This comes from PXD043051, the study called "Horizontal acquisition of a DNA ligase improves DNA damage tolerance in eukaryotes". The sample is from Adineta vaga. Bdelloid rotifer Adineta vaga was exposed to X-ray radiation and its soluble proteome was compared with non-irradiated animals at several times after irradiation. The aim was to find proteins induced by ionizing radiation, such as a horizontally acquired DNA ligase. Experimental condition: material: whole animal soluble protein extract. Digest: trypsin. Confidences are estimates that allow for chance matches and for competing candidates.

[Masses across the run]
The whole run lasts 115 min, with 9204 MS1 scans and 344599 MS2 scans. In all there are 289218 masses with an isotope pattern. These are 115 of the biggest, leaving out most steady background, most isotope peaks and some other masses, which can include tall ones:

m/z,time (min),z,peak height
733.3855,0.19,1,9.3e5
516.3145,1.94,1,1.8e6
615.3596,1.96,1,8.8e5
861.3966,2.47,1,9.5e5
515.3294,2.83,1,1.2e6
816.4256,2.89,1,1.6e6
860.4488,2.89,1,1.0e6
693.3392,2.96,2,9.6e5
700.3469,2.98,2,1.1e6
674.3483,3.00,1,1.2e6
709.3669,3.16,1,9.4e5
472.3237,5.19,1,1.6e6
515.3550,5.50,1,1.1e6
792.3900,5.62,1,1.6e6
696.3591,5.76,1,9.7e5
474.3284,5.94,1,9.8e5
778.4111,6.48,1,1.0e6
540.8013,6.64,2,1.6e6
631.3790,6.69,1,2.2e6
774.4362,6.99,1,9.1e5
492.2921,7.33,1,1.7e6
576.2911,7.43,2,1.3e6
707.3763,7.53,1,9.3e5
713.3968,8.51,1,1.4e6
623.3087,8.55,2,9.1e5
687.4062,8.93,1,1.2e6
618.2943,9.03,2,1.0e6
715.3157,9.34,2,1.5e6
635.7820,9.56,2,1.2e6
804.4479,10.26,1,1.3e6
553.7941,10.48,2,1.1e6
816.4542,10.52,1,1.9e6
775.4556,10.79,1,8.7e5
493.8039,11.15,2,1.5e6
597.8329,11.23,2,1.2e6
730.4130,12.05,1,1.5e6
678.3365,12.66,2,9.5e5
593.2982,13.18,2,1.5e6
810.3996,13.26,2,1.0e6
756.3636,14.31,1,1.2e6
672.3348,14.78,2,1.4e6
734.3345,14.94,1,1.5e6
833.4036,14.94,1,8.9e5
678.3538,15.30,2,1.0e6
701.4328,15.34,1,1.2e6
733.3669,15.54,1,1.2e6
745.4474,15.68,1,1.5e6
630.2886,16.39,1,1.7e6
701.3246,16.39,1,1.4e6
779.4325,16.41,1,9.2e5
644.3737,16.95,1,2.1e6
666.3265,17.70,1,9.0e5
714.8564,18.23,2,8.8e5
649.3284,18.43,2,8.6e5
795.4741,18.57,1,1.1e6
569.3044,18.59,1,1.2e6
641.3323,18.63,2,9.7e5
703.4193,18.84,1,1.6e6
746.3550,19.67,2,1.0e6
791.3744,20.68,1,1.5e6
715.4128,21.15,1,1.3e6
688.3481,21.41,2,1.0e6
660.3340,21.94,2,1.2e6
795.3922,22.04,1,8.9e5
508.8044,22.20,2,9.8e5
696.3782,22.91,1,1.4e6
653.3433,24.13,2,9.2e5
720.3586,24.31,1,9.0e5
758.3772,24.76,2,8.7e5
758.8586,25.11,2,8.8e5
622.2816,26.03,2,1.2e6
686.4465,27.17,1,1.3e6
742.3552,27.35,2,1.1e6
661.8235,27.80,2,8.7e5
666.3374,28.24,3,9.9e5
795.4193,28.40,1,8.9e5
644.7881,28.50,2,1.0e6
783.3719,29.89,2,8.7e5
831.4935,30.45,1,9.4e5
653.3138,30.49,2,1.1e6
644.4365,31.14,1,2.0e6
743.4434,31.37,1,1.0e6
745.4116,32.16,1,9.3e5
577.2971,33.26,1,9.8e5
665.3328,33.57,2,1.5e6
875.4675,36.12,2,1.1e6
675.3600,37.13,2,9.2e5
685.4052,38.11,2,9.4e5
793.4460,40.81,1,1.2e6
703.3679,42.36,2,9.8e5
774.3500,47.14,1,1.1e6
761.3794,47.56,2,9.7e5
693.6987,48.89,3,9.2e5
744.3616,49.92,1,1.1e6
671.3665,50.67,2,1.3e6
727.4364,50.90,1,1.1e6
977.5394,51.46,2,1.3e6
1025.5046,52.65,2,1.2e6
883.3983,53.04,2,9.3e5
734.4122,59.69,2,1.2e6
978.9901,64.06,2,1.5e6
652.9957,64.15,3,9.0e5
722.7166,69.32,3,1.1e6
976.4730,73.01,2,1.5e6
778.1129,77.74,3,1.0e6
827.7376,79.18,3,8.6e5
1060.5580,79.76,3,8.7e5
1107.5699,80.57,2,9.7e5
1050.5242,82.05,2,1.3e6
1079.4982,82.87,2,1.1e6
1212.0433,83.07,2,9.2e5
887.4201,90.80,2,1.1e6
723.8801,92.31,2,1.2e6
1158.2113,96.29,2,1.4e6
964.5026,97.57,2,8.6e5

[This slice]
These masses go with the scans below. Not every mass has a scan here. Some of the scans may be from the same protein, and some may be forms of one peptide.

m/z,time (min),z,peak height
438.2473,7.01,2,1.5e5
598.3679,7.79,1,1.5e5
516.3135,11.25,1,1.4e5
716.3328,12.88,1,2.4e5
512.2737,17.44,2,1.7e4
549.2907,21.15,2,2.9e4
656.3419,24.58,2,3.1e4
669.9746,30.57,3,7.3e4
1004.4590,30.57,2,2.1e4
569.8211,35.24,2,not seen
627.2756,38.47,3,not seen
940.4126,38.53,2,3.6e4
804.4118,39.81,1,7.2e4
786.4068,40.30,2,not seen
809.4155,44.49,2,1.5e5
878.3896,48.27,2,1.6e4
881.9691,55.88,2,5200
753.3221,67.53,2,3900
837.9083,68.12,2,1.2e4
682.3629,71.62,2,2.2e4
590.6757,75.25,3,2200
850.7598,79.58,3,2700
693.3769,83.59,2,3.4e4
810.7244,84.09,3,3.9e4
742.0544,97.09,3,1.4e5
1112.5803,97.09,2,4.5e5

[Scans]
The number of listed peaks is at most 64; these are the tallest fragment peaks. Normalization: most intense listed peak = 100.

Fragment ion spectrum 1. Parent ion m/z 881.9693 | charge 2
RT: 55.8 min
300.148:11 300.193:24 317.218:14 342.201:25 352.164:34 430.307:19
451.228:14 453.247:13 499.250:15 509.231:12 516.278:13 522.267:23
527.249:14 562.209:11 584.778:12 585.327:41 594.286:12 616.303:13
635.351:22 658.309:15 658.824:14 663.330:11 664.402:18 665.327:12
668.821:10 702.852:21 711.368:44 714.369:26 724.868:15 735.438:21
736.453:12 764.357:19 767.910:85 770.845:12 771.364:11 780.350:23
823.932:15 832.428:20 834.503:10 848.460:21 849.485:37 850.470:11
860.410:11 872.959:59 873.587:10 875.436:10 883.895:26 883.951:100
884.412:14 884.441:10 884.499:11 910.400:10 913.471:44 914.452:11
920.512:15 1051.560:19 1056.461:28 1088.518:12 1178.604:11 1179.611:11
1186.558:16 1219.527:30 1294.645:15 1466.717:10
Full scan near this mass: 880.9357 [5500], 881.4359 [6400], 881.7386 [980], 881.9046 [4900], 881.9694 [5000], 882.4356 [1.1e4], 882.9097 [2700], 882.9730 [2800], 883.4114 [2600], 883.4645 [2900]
Possible peptides:
1) VEIKDEEANASFLLGK: 99%
Protein: Tetratricopeptide SHNi-TPR domain-containing protein (EDS130_LOCUS29549, A0A815CCA3, Adineta ricciae)
Peak labels: 300.193 is y(3)-NH3, 317.218 is y(3), 342.201 is b(3), 430.307 is y(4), 516.278 is y(10)-H2O²⁺, 584.778 is b(11)-H2O²⁺, 585.327 is b(5), 658.309 is b(12)-H2O²⁺, 664.402 is y(6), 702.852 is y(13)-NH3²⁺, 711.368 is y(13)²⁺, 714.369 is b(6), 735.438 is y(7), 767.910 is y(14)²⁺, 832.428 is y(15)²⁺, 849.485 is y(8), 872.959 is precursor-H2O²⁺, 914.452 is b(8), 920.512 is y(9), 1178.604 is y(11), 1179.611 is y(11) 13C, 1186.558 is b(11)
Apparently also in the isolation window: SASANIYFEDQFQDK, 2+, precursor 881.90. Ions: 665.327 is y(5), 780.350 is y(6), 1056.461 is y(8), 1219.527 is y(9)

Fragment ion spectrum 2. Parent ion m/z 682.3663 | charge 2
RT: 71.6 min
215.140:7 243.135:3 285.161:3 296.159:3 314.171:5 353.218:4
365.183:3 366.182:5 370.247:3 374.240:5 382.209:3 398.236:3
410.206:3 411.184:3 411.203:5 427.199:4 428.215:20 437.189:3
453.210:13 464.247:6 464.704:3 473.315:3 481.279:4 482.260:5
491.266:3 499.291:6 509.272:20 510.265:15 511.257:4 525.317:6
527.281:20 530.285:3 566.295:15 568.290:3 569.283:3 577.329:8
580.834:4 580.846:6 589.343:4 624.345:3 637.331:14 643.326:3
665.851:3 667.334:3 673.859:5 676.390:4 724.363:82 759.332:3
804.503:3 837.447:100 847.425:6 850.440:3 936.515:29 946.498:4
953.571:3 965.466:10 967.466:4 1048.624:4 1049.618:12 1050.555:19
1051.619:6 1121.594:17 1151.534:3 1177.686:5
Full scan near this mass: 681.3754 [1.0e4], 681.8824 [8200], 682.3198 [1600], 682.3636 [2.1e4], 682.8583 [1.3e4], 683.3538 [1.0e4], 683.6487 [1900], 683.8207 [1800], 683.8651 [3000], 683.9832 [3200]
Possible peptides:
1) ELANVISAIYDR: 99%
Protein: EF-hand domain-containing protein (XAT740_LOCUS22265, A0A814UJI4, Adineta ricciae)
Peak labels: 215.140 is a(2), 243.135 is b(2), 296.159 is b(3)-H2O, 314.171 is b(3), 410.206 is b(4)-H2O, 411.184 is b(4)-NH3, 428.215 is b(4), 453.210 is y(3), 499.291 is a(5), 509.272 is b(5)-H2O, 527.281 is b(5), 566.295 is y(4), 637.331 is y(5), 724.363 is y(6), 837.447 is y(7), 936.515 is y(8), 1050.555 is y(9), 1121.594 is y(10)

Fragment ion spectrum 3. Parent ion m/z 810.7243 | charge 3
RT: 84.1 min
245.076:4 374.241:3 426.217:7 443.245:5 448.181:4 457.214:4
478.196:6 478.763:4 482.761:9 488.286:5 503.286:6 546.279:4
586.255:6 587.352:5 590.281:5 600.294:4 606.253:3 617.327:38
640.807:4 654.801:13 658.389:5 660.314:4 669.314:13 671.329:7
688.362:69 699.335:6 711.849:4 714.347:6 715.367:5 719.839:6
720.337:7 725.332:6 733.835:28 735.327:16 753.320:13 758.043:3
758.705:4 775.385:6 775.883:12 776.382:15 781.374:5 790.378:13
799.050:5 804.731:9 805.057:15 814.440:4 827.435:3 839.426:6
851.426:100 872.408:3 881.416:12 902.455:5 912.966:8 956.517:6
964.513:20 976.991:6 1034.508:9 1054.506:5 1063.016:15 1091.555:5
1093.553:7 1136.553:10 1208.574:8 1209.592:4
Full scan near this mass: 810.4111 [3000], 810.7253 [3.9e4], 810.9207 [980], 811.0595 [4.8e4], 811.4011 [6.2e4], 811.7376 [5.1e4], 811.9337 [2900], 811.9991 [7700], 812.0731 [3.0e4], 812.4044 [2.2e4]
Possible peptides: unknown

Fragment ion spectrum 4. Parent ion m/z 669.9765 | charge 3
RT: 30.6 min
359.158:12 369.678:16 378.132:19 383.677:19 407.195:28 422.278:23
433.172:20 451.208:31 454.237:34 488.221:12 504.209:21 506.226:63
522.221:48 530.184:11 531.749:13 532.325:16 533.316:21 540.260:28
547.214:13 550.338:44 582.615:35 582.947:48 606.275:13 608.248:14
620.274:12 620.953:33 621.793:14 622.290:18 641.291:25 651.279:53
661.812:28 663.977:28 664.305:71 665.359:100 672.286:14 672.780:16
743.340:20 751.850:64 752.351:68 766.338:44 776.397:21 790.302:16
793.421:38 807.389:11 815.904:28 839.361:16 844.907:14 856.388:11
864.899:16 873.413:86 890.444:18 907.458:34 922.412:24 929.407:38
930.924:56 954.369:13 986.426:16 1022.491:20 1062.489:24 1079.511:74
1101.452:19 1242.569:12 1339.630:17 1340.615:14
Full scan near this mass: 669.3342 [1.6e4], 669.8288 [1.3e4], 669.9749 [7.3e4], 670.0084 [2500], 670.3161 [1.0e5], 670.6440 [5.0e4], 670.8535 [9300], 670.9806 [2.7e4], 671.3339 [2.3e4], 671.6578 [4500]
Possible peptides:
1) FDDKYPYGDNQDQFKK: 99%
Protein: Endoplasmic reticulum resident protein 29 (IZO911_LOCUS27948, A0A818IJL2, Adineta steineri)
Peak labels: 359.158 is int. DDK, 378.132 is b(3), 383.677 is b(6)²⁺, 407.195 is int. DKY, 422.278 is y(3), 433.172 is int. PYGD, 454.237 is y(7)²⁺, 488.221 is b(4)-H2O, 506.226 is b(4), 522.221 is int. DDKY, 531.749 is y(9)-NH3²⁺, 532.325 is y(4)-H2O, 533.316 is y(4)-NH3, 540.260 is y(9)²⁺, 547.214 is int. PYGDN, 550.338 is y(4), 608.248 is b(10)²⁺, 620.953 is y(15)³⁺, 621.793 is y(10)²⁺, 622.290 is y(10)²⁺ 13C, 651.279 is b(5)-H2O, 661.812 is y(11)-NH3²⁺, 663.977 is precursor-H2O³⁺, 664.305 is precursor-NH3³⁺, 665.359 is y(5), 672.286 is b(11)²⁺, 743.340 is y(12)-NH3²⁺, 751.850 is y(12)²⁺, 752.351 is y(12)²⁺ 13C, 766.338 is b(6), 776.397 is y(6)-NH3, 793.421 is y(6), 807.389 is y(13)-NH3²⁺, 815.904 is y(13)²⁺, 864.899 is y(14)-NH3²⁺, 873.413 is y(14)²⁺, 890.444 is y(7)-NH3, 907.458 is y(7), 922.412 is b(15)-H2O²⁺, 929.407 is b(7), 930.924 is y(15)²⁺, 986.426 is b(8), 1022.491 is y(8), 1062.489 is y(9)-NH3, 1079.511 is y(9), 1101.452 is b(9), 1242.569 is y(10), 1339.630 is y(11)

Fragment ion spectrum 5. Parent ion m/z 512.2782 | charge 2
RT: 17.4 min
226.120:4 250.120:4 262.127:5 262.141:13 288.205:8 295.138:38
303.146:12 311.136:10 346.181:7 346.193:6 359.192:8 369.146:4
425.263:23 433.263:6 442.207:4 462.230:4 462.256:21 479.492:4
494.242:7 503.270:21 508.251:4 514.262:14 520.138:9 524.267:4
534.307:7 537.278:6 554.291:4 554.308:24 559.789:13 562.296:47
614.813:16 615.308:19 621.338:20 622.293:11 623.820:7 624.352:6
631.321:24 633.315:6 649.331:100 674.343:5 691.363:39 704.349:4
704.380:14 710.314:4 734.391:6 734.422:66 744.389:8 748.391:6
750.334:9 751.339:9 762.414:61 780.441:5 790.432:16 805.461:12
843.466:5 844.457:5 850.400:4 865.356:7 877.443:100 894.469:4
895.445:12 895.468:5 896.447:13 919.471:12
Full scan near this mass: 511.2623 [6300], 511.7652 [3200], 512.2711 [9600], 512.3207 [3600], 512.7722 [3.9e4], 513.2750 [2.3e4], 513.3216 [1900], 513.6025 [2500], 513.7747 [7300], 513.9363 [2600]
Possible peptides:
1) YRIESIDK: 98%
Protein: DUF4139 domain-containing protein (BJG266_LOCUS7513, A0A815WSS8, Adineta steineri)
Peak labels: 262.141 is y(2), 303.146 is b(2)-NH3, 433.263 is b(3), 462.256 is y(4), 503.270 is precursor-H2O²⁺, 534.307 is a(4), 562.296 is b(4), 621.338 is a(5), 631.321 is b(5)-H2O, 649.331 is b(5), 704.380 is y(6), 734.422 is a(6), 762.414 is b(6), 843.466 is y(7)-NH3, 877.443 is b(7)

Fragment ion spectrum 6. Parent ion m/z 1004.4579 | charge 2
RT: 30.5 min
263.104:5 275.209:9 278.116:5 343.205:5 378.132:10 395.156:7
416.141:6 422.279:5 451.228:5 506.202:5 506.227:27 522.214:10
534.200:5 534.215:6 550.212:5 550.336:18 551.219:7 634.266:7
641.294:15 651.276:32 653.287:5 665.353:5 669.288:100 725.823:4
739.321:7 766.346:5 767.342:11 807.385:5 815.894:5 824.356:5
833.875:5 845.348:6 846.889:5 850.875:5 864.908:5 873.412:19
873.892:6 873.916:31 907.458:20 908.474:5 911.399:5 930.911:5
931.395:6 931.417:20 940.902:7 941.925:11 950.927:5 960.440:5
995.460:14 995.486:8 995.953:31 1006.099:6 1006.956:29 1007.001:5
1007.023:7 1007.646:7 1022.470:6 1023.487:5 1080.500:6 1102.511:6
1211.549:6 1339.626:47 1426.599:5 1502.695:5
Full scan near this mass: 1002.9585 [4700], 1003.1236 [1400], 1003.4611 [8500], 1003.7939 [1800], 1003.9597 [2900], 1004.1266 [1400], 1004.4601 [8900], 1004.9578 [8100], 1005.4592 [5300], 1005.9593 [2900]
Same neutral mass as scan 4, in a different charge state and at about the same time. The peaks in common include that scan's y(3), y(4), y(5), y(7), y(11), y(13)²⁺, y(14)²⁺ and y(15)²⁺.
Possible peptides:
1) FDDKYPYGDNQDQFKK: 99%
Protein: Endoplasmic reticulum resident protein 29 (IZO911_LOCUS27948, A0A818IJL2, Adineta steineri)
Peak labels: 263.104 is b(2), 275.209 is y(2), 378.132 is b(3), 422.279 is y(3), 506.227 is b(4), 550.336 is y(4), 551.219 is b(9)²⁺, 641.294 is a(5), 651.276 is b(5)-H2O, 665.353 is y(5), 669.288 is b(5), 766.346 is b(6), 807.385 is y(13)-NH3²⁺, 815.894 is y(13)²⁺, 864.908 is y(14)-NH3²⁺, 873.412 is y(14)²⁺, 873.916 is y(14)²⁺ 13C, 907.458 is y(7), 911.399 is b(7)-H2O, 930.911 is y(15)²⁺, 931.395 is b(15)²⁺, 995.460 is precursor-H2O²⁺, 995.953 is precursor-NH3²⁺, 1339.626 is y(11), 1502.695 is y(12)

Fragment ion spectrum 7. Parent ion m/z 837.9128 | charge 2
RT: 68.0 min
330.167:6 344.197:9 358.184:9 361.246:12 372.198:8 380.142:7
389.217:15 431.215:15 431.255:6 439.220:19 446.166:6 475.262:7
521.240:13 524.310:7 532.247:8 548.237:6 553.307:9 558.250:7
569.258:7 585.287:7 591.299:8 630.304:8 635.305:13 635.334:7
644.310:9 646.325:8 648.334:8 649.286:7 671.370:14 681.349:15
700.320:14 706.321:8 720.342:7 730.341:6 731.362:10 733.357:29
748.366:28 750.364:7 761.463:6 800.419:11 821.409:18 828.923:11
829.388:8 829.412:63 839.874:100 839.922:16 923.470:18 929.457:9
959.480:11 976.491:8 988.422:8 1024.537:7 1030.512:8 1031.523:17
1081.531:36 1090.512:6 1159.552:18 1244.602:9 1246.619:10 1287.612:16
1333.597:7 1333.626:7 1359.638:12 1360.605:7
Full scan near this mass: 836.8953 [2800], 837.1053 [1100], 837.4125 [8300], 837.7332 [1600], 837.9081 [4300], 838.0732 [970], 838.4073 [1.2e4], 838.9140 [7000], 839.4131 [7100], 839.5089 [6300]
Possible peptides:
1) TTIDYGTIEEIYEK: 98%
Protein: Tubulin-specific chaperone D (JYZ213_LOCUS29600, A0A814ZVU2, Adineta steineri)
Peak labels: 431.215 is b(4), 439.220 is y(3), 681.349 is y(5), 829.388 is precursor-NH3²⁺, 923.470 is y(7), 1024.537 is y(8), 1081.531 is y(9), 1244.602 is y(10), 1359.638 is y(11)

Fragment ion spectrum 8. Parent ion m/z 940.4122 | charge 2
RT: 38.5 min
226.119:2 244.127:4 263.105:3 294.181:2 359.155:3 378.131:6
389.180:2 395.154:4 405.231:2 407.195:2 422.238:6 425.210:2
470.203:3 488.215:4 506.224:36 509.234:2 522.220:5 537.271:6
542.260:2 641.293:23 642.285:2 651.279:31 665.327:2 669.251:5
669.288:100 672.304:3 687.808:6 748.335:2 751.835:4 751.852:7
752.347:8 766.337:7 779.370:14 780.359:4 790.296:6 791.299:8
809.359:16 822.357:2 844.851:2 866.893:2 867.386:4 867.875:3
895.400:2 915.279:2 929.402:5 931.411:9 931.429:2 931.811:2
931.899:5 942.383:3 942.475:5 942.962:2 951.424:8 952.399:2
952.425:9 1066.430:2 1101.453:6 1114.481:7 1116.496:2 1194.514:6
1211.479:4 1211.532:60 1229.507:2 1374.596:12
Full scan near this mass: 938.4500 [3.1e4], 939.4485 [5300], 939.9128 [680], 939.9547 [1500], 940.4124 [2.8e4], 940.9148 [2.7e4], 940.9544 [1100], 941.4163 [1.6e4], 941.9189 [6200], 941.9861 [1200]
Against scan 6, the neutral mass is about 128.09 Da lighter. The peaks in common include scan 6's b(2), b(3), b(4), b(5) and b(6). Shifted by that mass: scan 6's y(3) to 294.181 (y(2) here), y(4) to 422.238 (y(3) here), y(5) to 537.271 (y(4) here), y(7) to 779.370 (y(6) here), y(11) to 1211.532 (y(10) here).
Possible peptides:
1) FDDKYPYGDNQDQFK: 99%
Protein: Endoplasmic reticulum resident protein 29 (IZO911_LOCUS27948, A0A818IJL2, Adineta steineri)
Peak labels: 244.127 is int. DK, 263.105 is b(2), 294.181 is y(2), 359.155 is int. DDK, 378.131 is b(3), 407.195 is int. DKY, 422.238 is y(3), 488.215 is b(4)-H2O, 506.224 is b(4), 522.220 is int. DDKY, 537.271 is y(4), 641.293 is a(5), 651.279 is b(5)-H2O, 665.327 is y(5), 669.288 is b(5), 687.808 is y(11)²⁺, 748.335 is b(6)-H2O, 751.852 is y(12)²⁺, 752.347 is y(12)²⁺ 13C, 766.337 is b(6), 779.370 is y(6), 809.359 is y(13)²⁺, 866.893 is y(14)²⁺, 929.402 is b(7), 931.411 is precursor-H2O²⁺, 931.899 is precursor-NH3²⁺, 951.424 is y(8), 952.425 is y(8) 13C, 1101.453 is b(9), 1114.481 is y(9), 1194.514 is y(10)-NH3, 1211.532 is y(10), 1374.596 is y(11)

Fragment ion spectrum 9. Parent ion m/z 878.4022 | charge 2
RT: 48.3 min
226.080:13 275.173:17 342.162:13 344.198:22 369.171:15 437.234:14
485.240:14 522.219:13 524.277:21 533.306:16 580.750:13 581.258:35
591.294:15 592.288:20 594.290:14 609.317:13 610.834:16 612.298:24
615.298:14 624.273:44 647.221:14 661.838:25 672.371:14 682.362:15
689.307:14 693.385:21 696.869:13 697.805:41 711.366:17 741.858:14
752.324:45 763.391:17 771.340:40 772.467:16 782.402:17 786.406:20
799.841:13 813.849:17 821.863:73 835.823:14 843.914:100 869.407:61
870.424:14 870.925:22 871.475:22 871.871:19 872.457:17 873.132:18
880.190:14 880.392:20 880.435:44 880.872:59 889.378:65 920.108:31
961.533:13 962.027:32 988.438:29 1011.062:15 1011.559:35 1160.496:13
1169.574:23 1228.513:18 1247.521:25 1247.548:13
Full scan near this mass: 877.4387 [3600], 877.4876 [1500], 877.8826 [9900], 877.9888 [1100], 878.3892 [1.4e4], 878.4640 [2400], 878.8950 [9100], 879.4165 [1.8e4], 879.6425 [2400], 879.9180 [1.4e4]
Possible peptides:
1) ITFFSGDVHC(+57.02)C(+57.02)GISR: 99%
Protein: PhoD-like phosphatase domain-containing protein (EDS130_LOCUS37721, A0A815MRC7, Adineta ricciae)
Peak labels: 344.198 is b(3)-H2O, 580.750 is y(10)²⁺, 592.288 is y(5), 624.273 is y(11)²⁺, 697.805 is y(12)²⁺, 752.324 is y(6), 771.340 is y(13)²⁺, 821.863 is y(14)²⁺, 869.407 is precursor-H2O²⁺, 889.378 is y(7), 988.438 is y(8), 1160.496 is y(10), 1247.521 is y(11)

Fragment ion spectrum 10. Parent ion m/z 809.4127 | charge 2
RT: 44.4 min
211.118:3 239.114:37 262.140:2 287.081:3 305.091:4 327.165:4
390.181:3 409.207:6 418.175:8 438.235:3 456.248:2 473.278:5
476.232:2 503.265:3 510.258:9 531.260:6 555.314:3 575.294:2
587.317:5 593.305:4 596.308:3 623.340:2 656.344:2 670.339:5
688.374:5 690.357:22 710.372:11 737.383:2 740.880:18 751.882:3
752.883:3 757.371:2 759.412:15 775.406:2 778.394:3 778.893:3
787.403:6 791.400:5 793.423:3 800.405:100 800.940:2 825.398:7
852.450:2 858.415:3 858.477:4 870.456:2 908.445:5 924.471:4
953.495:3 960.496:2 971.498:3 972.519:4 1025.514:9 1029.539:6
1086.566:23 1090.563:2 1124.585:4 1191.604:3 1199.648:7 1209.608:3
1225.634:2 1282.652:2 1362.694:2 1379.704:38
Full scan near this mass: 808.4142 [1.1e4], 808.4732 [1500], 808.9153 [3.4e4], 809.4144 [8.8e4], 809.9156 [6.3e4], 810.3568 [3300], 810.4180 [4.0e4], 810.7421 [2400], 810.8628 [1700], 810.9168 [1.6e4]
Possible peptides:
1) HTPGTVTVDSLTFDK: 99%
Protein: Endoplasmic reticulum resident protein 29 (IZO911_LOCUS27948, A0A818IJL2, Adineta steineri)
Peak labels: 211.118 is a(2), 239.114 is b(2), 262.140 is y(2), 409.207 is y(3), 456.248 is int. PGTVT, 510.258 is y(4), 555.314 is int. PGTVTV, 575.294 is b(6)-H2O, 593.305 is b(6), 596.308 is b(12)-H2O²⁺, 623.340 is y(5), 690.357 is y(13)²⁺, 710.372 is y(6), 740.880 is y(14)²⁺, 775.406 is b(8)-H2O, 793.423 is b(8), 800.405 is precursor-H2O²⁺, 825.398 is y(7), 908.445 is b(9), 924.471 is y(8), 1025.514 is y(9), 1090.563 is b(11)-H2O, 1124.585 is y(10), 1191.604 is b(12)-H2O, 1209.608 is b(12), 1225.634 is y(11), 1282.652 is y(12), 1379.704 is y(13)

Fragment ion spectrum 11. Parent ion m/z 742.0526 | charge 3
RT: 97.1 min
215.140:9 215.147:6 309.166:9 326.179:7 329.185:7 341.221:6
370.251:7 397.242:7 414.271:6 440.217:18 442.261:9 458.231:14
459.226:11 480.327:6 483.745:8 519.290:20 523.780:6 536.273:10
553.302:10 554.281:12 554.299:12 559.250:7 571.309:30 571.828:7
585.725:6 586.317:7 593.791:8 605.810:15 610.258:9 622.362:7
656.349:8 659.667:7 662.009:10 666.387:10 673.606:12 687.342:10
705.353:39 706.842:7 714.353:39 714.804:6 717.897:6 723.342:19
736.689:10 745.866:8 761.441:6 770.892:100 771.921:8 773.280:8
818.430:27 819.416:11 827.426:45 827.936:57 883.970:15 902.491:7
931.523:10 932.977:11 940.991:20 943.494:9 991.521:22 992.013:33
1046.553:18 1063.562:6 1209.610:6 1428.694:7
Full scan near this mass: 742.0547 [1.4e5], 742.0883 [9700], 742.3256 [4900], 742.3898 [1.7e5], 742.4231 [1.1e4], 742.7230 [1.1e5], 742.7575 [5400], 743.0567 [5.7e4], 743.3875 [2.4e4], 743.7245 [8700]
Possible peptides:
1) ELTNLLSAM(+15.99)YERAGIRDQK: 90%
Protein: a variant or close relative of EF-hand domain-containing protein (XAT740_LOCUS22265, A0A814UJI4, Adineta ricciae)
Peak labels: 215.140 is a(2), 326.179 is b(3)-H2O, 329.185 is int. LTN, 341.221 is int. NLL, 440.217 is b(4)-H2O, 458.231 is b(4), 553.302 is b(5)-H2O, 554.281 is b(5)-NH3, 571.309 is b(5), 666.387 is b(6)-H2O, 745.866 is b(13)-H2O²⁺, 770.892 is y(13)²⁺, 818.430 is y(14)-H2O²⁺, 827.426 is y(14)²⁺, 883.970 is y(15)²⁺, 940.991 is y(16)²⁺, 991.521 is y(17)²⁺

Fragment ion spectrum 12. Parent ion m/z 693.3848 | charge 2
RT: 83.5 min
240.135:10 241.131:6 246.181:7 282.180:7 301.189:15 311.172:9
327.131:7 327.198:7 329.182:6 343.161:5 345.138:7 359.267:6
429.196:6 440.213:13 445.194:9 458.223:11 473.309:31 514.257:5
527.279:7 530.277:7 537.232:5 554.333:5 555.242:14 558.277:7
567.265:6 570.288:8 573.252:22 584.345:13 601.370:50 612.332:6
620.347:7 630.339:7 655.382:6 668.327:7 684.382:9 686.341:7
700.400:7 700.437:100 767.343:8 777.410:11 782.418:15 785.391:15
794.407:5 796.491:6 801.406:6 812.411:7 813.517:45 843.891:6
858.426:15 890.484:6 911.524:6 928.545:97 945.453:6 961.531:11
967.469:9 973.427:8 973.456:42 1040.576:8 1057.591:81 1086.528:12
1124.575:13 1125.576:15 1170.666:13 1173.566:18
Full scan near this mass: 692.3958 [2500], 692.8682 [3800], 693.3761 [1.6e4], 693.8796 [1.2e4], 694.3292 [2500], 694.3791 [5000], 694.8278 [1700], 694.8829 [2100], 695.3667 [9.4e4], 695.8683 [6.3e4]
Possible peptides:
1) AGSLEDIVQNLVK: 99%
Protein: Pathogen-related protein (EDS130_LOCUS7143, A0A813VLA9, Adineta ricciae)
Peak labels: 246.181 is y(2), 301.189 is a(4), 311.172 is b(4)-H2O, 329.182 is b(4), 359.267 is y(3), 440.213 is b(5)-H2O, 445.194 is int. SLED, 458.223 is b(5), 473.309 is y(4), 555.242 is b(6)-H2O, 573.252 is b(6), 584.345 is y(5)-NH3, 601.370 is y(5), 620.347 is y(11)-H2O²⁺, 668.327 is b(7)-H2O, 684.382 is precursor-H2O²⁺, 686.341 is b(7), 700.437 is y(6), 796.491 is y(7)-NH3, 813.517 is y(7), 911.524 is y(8)-NH3, 928.545 is y(8), 1040.576 is y(9)-NH3, 1057.591 is y(9), 1170.666 is y(10)

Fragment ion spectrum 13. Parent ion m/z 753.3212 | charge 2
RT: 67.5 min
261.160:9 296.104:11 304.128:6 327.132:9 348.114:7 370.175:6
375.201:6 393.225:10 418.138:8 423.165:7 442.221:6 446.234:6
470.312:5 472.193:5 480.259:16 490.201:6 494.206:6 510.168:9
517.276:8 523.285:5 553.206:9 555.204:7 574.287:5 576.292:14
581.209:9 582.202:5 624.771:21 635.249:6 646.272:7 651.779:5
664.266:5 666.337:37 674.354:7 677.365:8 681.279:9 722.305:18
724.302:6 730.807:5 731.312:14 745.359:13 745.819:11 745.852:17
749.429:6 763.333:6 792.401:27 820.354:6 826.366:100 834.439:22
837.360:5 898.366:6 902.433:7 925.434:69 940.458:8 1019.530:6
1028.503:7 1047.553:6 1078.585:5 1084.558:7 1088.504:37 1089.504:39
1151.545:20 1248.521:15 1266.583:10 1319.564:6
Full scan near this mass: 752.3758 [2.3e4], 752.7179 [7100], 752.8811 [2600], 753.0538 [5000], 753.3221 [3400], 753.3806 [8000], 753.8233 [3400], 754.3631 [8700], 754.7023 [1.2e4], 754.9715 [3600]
Possible peptides:
1) DAAC(+57.02)YVC(+57.02)WSFAR: 99%
Protein: Tubulin-specific chaperone D (JYZ213_LOCUS29600, A0A814ZVU2, Adineta steineri)
Peak labels: 393.225 is y(3), 418.138 is b(4), 480.259 is y(4), 494.206 is int. AC(+57.02)YV, 553.206 is a(5), 581.209 is b(5), 624.771 is y(9)²⁺, 651.779 is y(10)-NH3²⁺, 666.337 is y(5), 826.366 is y(6), 925.434 is y(7), 1088.504 is y(8), 1089.504 is y(8) 13C, 1248.521 is y(9), 1319.564 is y(10)

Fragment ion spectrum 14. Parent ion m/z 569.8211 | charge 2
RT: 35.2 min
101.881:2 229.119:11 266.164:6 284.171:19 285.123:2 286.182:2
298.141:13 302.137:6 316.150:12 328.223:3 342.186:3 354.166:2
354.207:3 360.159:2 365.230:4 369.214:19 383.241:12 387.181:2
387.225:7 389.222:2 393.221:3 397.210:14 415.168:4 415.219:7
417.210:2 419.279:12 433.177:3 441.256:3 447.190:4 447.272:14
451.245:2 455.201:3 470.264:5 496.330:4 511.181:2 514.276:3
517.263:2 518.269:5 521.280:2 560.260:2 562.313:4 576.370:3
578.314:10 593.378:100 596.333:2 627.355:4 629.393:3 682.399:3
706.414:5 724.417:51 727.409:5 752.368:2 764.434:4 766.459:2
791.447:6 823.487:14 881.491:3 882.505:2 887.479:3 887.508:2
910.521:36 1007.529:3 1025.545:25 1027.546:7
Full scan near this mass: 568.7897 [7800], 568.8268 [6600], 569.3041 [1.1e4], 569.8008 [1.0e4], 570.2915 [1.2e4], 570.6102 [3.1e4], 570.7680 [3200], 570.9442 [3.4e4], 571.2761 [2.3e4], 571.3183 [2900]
Possible peptides:
1) LDSVMPIVHK: 99%
Protein: a variant or close relative of Tubulin-specific chaperone D (JYZ213_LOCUS29600, A0A814ZVU2, Adineta steineri)
Peak labels: 229.119 is b(2), 266.164 is y(2)-H2O, 284.171 is y(2), 298.141 is b(3)-H2O, 302.137 is int. DSV, 316.150 is b(3), 342.186 is int. MPI, 365.230 is y(3)-H2O, 383.241 is y(3), 387.225 is a(4), 397.210 is b(4)-H2O, 415.219 is b(4), 433.177 is int. DSVM, 441.256 is int. VMPI, 447.272 is int. PIVH, 496.330 is y(4), 593.378 is y(5), 724.417 is y(6), 823.487 is y(7), 910.521 is y(8), 1007.529 is y(9)-H2O, 1025.545 is y(9)

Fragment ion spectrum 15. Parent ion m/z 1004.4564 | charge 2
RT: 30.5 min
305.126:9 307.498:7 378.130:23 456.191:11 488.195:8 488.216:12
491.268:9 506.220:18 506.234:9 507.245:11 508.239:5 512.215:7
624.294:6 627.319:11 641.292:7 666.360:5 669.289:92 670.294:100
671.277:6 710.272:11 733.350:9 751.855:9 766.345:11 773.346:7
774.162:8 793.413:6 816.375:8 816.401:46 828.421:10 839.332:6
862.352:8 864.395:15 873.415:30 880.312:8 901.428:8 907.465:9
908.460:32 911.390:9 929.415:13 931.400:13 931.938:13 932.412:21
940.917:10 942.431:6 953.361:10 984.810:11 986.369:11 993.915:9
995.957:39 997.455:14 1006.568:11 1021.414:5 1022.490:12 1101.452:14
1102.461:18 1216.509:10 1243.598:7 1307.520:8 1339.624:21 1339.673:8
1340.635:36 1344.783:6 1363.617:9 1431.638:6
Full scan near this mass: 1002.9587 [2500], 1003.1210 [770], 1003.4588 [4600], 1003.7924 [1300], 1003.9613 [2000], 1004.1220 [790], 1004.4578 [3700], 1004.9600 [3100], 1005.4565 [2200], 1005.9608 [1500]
The same precursor as scan 6 and at about the same time. Shared peaks include scan 6's b(3), b(4), b(5), b(6), b(15)²⁺, y(7), y(11) and y(14)²⁺.
Possible peptides:
1) FDDKYPYGDNQDQFKK: 99%
Protein: Endoplasmic reticulum resident protein 29 (IZO911_LOCUS27948, A0A818IJL2, Adineta steineri)
Peak labels: 378.130 is b(3), 488.216 is b(4)-H2O, 506.220 is b(4), 641.292 is a(5), 669.289 is b(5), 751.855 is y(12)²⁺, 766.345 is b(6), 793.413 is y(6), 864.395 is y(14)-H2O²⁺, 873.415 is y(14)²⁺, 907.465 is y(7), 911.390 is b(7)-H2O, 929.415 is b(7), 931.400 is b(15)²⁺, 995.957 is precursor-NH3²⁺, 1022.490 is y(8), 1101.452 is b(9), 1102.461 is b(9) 13C, 1339.624 is y(11)

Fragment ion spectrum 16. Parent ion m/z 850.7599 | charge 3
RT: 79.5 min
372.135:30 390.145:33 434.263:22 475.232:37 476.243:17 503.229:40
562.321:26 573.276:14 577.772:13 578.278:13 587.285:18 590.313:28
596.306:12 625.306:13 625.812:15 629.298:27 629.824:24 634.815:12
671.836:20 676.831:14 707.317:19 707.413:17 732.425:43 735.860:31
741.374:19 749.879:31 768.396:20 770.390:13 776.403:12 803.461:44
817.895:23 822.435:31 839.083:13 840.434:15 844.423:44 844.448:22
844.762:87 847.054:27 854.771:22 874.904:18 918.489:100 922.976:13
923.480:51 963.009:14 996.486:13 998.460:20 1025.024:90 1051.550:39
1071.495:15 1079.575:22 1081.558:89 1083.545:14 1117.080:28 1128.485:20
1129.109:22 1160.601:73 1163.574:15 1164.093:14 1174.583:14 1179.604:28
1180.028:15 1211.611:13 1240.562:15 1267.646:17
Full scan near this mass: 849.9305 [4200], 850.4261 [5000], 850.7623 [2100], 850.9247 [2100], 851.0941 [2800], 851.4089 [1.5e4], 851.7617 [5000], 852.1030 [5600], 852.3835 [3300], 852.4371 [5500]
Possible peptides:
1) QGEYFPHGIDIIQQTDYNLIGK at M+1: 90%
Protein: Tubulin-specific chaperone D (JYZ213_LOCUS29600, A0A814ZVU2, Adineta steineri)
Peak labels: 590.313 is y(10)²⁺, 629.298 is b(11)²⁺, 676.831 is b(12)-H2O²⁺, 707.413 is y(6), 749.879 is b(13)²⁺, 822.435 is y(7), 844.423 is precursor-H2O³⁺, 844.762 is precursor-NH3³⁺, 923.480 is y(8), 963.009 is y(17)²⁺, 1051.550 is y(9), 1179.604 is y(10), 1240.562 is b(11)-NH3

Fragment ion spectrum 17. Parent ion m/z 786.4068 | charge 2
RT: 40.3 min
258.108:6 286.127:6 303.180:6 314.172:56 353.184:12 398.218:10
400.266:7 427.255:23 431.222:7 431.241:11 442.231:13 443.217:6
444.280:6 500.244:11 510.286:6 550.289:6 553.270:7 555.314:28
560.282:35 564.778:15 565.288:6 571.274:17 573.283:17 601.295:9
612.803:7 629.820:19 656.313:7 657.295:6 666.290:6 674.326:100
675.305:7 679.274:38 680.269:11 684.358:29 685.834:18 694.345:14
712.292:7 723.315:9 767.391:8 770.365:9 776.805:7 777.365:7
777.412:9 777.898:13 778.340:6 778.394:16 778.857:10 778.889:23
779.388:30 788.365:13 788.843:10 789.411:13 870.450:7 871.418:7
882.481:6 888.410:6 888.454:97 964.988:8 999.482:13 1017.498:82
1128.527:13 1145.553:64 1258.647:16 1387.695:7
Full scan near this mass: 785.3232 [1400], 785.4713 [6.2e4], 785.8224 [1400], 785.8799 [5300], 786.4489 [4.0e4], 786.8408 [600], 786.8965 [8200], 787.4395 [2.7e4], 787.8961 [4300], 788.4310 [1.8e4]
Possible peptides:
1) AIELQETINEQQR: 80%
2) AIELQETLNEQQR: 15%
The sequence fits with Ile and with Leu.
Protein: Tetratricopeptide SHNi-TPR domain-containing protein (EDS130_LOCUS29549, A0A815CCA3, Adineta ricciae)
Peak labels (first sequence): 258.108 is int. QE, 303.180 is y(2), 314.172 is b(3), 427.255 is b(4), 431.241 is y(3), 500.244 is y(8)-H2O²⁺, 555.314 is b(5), 560.282 is y(4), 564.778 is y(9)-NH3²⁺, 573.283 is y(9)²⁺, 629.820 is y(10)²⁺, 656.313 is y(5)-H2O, 657.295 is y(5)-NH3, 674.326 is y(5), 684.358 is b(6), 685.834 is y(11)-NH3²⁺, 694.345 is y(11)²⁺, 767.391 is b(7)-H2O, 777.412 is precursor-H2O²⁺, 777.898 is precursor-NH3²⁺, 778.394 is precursor-NH3²⁺ 13C, 778.889 is precursor-NH3²⁺ 13C2, 779.388 is precursor-NH3²⁺ 13C3, 870.450 is y(7)-H2O, 871.418 is y(7)-NH3, 888.454 is y(7), 999.482 is y(8)-H2O, 1017.498 is y(8), 1128.527 is y(9)-NH3, 1145.553 is y(9), 1258.647 is y(10), 1387.695 is y(11)

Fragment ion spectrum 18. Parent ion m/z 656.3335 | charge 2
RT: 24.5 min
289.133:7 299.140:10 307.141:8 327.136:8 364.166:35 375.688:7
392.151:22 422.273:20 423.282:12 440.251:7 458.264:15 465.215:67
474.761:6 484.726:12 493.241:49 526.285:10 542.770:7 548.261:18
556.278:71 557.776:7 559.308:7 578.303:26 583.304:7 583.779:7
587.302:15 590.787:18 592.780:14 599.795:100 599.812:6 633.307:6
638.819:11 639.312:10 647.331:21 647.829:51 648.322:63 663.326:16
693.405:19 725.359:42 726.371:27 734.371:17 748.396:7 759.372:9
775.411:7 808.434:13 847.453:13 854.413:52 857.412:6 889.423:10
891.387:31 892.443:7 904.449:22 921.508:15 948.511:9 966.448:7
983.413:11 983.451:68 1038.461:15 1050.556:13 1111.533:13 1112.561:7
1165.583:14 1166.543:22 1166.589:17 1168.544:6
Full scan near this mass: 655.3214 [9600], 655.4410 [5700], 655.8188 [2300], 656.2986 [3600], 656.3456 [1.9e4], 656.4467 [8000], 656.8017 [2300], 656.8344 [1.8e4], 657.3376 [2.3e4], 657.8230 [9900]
Possible peptides: unassigned

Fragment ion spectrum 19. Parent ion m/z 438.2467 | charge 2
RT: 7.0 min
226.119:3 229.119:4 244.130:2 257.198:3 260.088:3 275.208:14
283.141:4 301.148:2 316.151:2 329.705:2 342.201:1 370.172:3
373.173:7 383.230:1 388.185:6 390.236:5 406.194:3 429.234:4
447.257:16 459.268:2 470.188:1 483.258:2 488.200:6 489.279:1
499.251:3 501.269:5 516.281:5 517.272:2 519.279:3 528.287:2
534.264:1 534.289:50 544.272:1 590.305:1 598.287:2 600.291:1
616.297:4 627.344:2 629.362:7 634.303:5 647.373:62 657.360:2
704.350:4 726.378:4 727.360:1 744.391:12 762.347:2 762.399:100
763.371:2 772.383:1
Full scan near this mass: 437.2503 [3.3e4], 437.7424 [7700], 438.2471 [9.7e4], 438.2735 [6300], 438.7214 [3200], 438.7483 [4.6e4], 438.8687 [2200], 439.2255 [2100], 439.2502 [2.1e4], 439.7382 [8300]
Possible peptides:
1) LDLSGDKK: 90%
2) LDISGDKK: 10%
The sequence fits with Ile and with Leu.
Protein: EF-hand domain-containing protein (XAT740_LOCUS22265, A0A814UJI4, Adineta ricciae)
Peak labels (first sequence): 229.119 is b(2), 244.130 is int. DK, 257.198 is y(2)-H2O, 260.088 is int. SGD, 275.208 is y(2), 316.151 is int. DLS, 342.201 is b(3), 373.173 is int. DLSG, 388.185 is int. SGDK, 390.236 is y(3), 429.234 is b(4), 447.257 is y(4), 516.281 is y(5)-H2O, 534.289 is y(5), 629.362 is y(6)-H2O, 647.373 is y(6), 744.391 is y(7)-H2O, 762.399 is y(7)

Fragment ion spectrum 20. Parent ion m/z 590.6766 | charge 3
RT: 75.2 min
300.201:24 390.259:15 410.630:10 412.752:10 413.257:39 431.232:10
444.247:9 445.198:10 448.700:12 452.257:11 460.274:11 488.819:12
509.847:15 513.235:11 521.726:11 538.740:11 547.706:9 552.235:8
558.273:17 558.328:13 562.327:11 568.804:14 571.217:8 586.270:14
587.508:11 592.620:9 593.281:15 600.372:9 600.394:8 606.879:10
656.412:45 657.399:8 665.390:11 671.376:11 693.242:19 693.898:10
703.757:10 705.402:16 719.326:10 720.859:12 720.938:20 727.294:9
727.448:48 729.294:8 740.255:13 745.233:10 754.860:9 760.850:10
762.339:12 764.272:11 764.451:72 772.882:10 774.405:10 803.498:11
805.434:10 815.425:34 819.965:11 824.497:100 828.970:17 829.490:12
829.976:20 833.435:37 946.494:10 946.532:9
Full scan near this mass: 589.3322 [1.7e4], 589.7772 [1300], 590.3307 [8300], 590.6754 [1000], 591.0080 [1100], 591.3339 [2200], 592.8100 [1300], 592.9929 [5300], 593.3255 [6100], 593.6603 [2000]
Possible peptides: unknown

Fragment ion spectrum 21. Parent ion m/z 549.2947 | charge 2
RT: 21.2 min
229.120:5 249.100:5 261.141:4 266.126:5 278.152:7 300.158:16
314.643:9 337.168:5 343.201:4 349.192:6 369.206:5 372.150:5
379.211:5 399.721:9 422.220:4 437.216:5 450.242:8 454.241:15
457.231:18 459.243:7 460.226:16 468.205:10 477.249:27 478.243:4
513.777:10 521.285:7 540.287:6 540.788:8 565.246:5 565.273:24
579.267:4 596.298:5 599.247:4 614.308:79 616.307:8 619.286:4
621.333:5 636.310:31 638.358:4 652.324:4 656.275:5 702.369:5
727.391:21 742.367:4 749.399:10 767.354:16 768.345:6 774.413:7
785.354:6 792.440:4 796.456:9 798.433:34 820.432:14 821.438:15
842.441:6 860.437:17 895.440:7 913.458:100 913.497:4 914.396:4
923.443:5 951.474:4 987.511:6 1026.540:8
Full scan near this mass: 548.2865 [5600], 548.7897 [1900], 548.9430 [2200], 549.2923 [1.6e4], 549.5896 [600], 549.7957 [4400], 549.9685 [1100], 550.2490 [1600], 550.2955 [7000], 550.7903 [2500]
Possible peptides:
1) AIDAIHQAMK: 99%
Protein: Tetratricopeptide SHNi-TPR domain-containing protein (EDS130_LOCUS29549, A0A815CCA3, Adineta ricciae)
Peak labels: 229.120 is int. ID, 266.126 is int. HQ, 278.152 is y(2), 300.158 is b(3), 349.192 is y(3), 379.211 is int. IHQ, 399.721 is y(7)²⁺, 437.216 is int. DAIH, 457.231 is y(8)²⁺, 459.243 is y(4)-H2O, 460.226 is y(4)-NH3, 468.205 is int. HQAM, 477.249 is y(4), 513.777 is y(9)²⁺, 540.287 is precursor-H2O²⁺, 540.788 is precursor-NH3²⁺, 614.308 is y(5), 621.333 is b(6), 727.391 is y(6), 749.399 is b(7), 792.440 is a(8), 798.433 is y(7), 820.432 is b(8), 895.440 is y(8)-H2O, 913.458 is y(8), 951.474 is b(9), 1026.540 is y(9)

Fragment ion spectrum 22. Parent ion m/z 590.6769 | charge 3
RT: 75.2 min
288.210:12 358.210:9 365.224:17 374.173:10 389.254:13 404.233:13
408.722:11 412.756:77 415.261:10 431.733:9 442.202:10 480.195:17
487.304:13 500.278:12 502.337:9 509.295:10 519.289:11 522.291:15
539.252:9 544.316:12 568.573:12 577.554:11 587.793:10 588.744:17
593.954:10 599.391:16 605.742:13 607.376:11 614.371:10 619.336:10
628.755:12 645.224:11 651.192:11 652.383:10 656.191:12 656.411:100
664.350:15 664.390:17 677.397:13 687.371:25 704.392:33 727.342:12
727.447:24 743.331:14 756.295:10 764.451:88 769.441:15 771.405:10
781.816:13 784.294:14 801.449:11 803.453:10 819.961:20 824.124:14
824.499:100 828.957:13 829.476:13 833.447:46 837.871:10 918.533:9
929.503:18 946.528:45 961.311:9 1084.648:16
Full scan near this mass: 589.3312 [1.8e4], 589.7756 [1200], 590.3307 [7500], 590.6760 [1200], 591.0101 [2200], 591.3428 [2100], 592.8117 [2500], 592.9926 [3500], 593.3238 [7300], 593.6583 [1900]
Possible peptides: unassigned

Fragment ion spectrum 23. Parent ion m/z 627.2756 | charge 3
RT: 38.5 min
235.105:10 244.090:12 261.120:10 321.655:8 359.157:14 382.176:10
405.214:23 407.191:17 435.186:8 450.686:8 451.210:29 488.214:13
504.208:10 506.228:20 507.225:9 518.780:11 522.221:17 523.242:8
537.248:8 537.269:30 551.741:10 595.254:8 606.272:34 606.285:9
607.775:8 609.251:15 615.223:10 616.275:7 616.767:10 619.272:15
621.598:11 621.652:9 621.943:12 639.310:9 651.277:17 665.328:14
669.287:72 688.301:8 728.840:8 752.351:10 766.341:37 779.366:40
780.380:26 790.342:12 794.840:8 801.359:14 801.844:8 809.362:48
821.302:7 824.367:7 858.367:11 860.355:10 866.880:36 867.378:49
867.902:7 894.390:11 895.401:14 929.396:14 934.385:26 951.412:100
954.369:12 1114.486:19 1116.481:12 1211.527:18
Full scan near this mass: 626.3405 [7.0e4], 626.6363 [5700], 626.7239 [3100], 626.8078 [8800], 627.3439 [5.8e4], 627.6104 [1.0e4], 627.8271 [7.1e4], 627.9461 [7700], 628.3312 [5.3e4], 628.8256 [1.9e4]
The same neutral mass as scan 8, in a different charge state and at about the same time. Recurring here: scan 8's y(4), y(5), y(6), y(8), y(9), y(10), y(13)²⁺ and y(14)²⁺.
Possible peptides:
1) FDDKYPYGDNQDQFK: 99%
Protein: Endoplasmic reticulum resident protein 29 (IZO911_LOCUS27948, A0A818IJL2, Adineta steineri)
Peak labels: 235.105 is a(2), 359.157 is int. DDK, 405.214 is y(3)-NH3, 407.191 is int. DKY, 488.214 is b(4)-H2O, 506.228 is b(4), 522.221 is int. DDKY, 537.269 is y(4), 606.272 is y(10)²⁺, 621.598 is precursor-NH3³⁺, 651.277 is b(5)-H2O, 665.328 is y(5), 669.287 is b(5), 766.341 is b(6), 779.366 is y(6), 809.362 is y(13)²⁺, 858.367 is b(14)-H2O²⁺, 866.880 is y(14)²⁺, 867.378 is y(14)²⁺ 13C, 894.390 is y(7), 929.396 is b(7), 934.385 is y(8)-NH3, 951.412 is y(8), 1114.486 is y(9), 1211.527 is y(10)

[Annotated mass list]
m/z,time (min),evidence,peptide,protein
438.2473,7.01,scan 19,LDLSGDKK,EF-hand domain-containing protein (A0A814UJI4)
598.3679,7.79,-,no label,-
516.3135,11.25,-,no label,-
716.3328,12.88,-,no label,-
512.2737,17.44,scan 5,YRIESIDK,DUF4139 domain-containing protein (A0A815WSS8)
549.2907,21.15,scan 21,AIDAIHQAMK,Tetratricopeptide SHNi-TPR domain-containing protein (A0A815CCA3)
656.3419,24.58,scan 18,no label,-
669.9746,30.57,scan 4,FDDKYPYGDNQDQFKK,Endoplasmic reticulum resident protein 29 (A0A818IJL2)
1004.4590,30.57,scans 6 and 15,FDDKYPYGDNQDQFKK,Endoplasmic reticulum resident protein 29 (A0A818IJL2)
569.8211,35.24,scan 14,LDSVMPIVHK,a variant or close relative of Tubulin-specific chaperone D (A0A814ZVU2)
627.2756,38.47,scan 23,FDDKYPYGDNQDQFK,Endoplasmic reticulum resident protein 29 (A0A818IJL2)
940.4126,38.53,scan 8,FDDKYPYGDNQDQFK,Endoplasmic reticulum resident protein 29 (A0A818IJL2)
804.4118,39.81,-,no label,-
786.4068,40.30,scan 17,AIELQETINEQQR (I or L uncertain),Tetratricopeptide SHNi-TPR domain-containing protein (A0A815CCA3)
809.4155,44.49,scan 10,HTPGTVTVDSLTFDK,Endoplasmic reticulum resident protein 29 (A0A818IJL2)
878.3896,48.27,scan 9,ITFFSGDVHC(+57.02)C(+57.02)GISR,PhoD-like phosphatase domain-containing protein (A0A815MRC7)
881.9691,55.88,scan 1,VEIKDEEANASFLLGK,Tetratricopeptide SHNi-TPR domain-containing protein (A0A815CCA3)
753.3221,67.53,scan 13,DAAC(+57.02)YVC(+57.02)WSFAR,Tubulin-specific chaperone D (A0A814ZVU2)
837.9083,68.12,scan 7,TTIDYGTIEEIYEK,Tubulin-specific chaperone D (A0A814ZVU2)
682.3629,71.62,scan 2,ELANVISAIYDR,EF-hand domain-containing protein (A0A814UJI4)
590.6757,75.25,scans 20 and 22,no label,-
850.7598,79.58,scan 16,QGEYFPHGIDIIQQTDYNLIGK at M+1,Tubulin-specific chaperone D (A0A814ZVU2)
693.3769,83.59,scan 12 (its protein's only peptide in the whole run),AGSLEDIVQNLVK,Pathogen-related protein (A0A813VLA9) (rests on one peptide)
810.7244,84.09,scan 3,no label,-
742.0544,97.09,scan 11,ELTNLLSAM(+15.99)YERAGIRDQK,a variant or close relative of EF-hand domain-containing protein (A0A814UJI4)
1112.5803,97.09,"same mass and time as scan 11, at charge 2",ELTNLLSAM(+15.99)YERAGIRDQK,a variant or close relative of EF-hand domain-containing protein (A0A814UJI4)

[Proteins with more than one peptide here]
- Scans 1, 17 and 21: 3 peptides of Tetratricopeptide SHNi-TPR domain-containing protein (EDS130_LOCUS29549, A0A815CCA3, Adineta ricciae). These scans cover residues 13-28, 199-211 and 242-251 of its 341 residues.
- Scans 2, 11 and 19: 3 peptides of EF-hand domain-containing protein (XAT740_LOCUS22265, A0A814UJI4, Adineta ricciae) or of its close relatives.
- Scans 4, 6, 8, 10, 15 and 23: 3 peptides of Endoplasmic reticulum resident protein 29 (IZO911_LOCUS27948, A0A818IJL2, Adineta steineri). These scans cover residues 22-36 and 48-63 of its 277 residues.
- Scans 7, 13, 14 and 16: 4 peptides of Tubulin-specific chaperone D (JYZ213_LOCUS29600, A0A814ZVU2, Adineta steineri) or of its close relatives.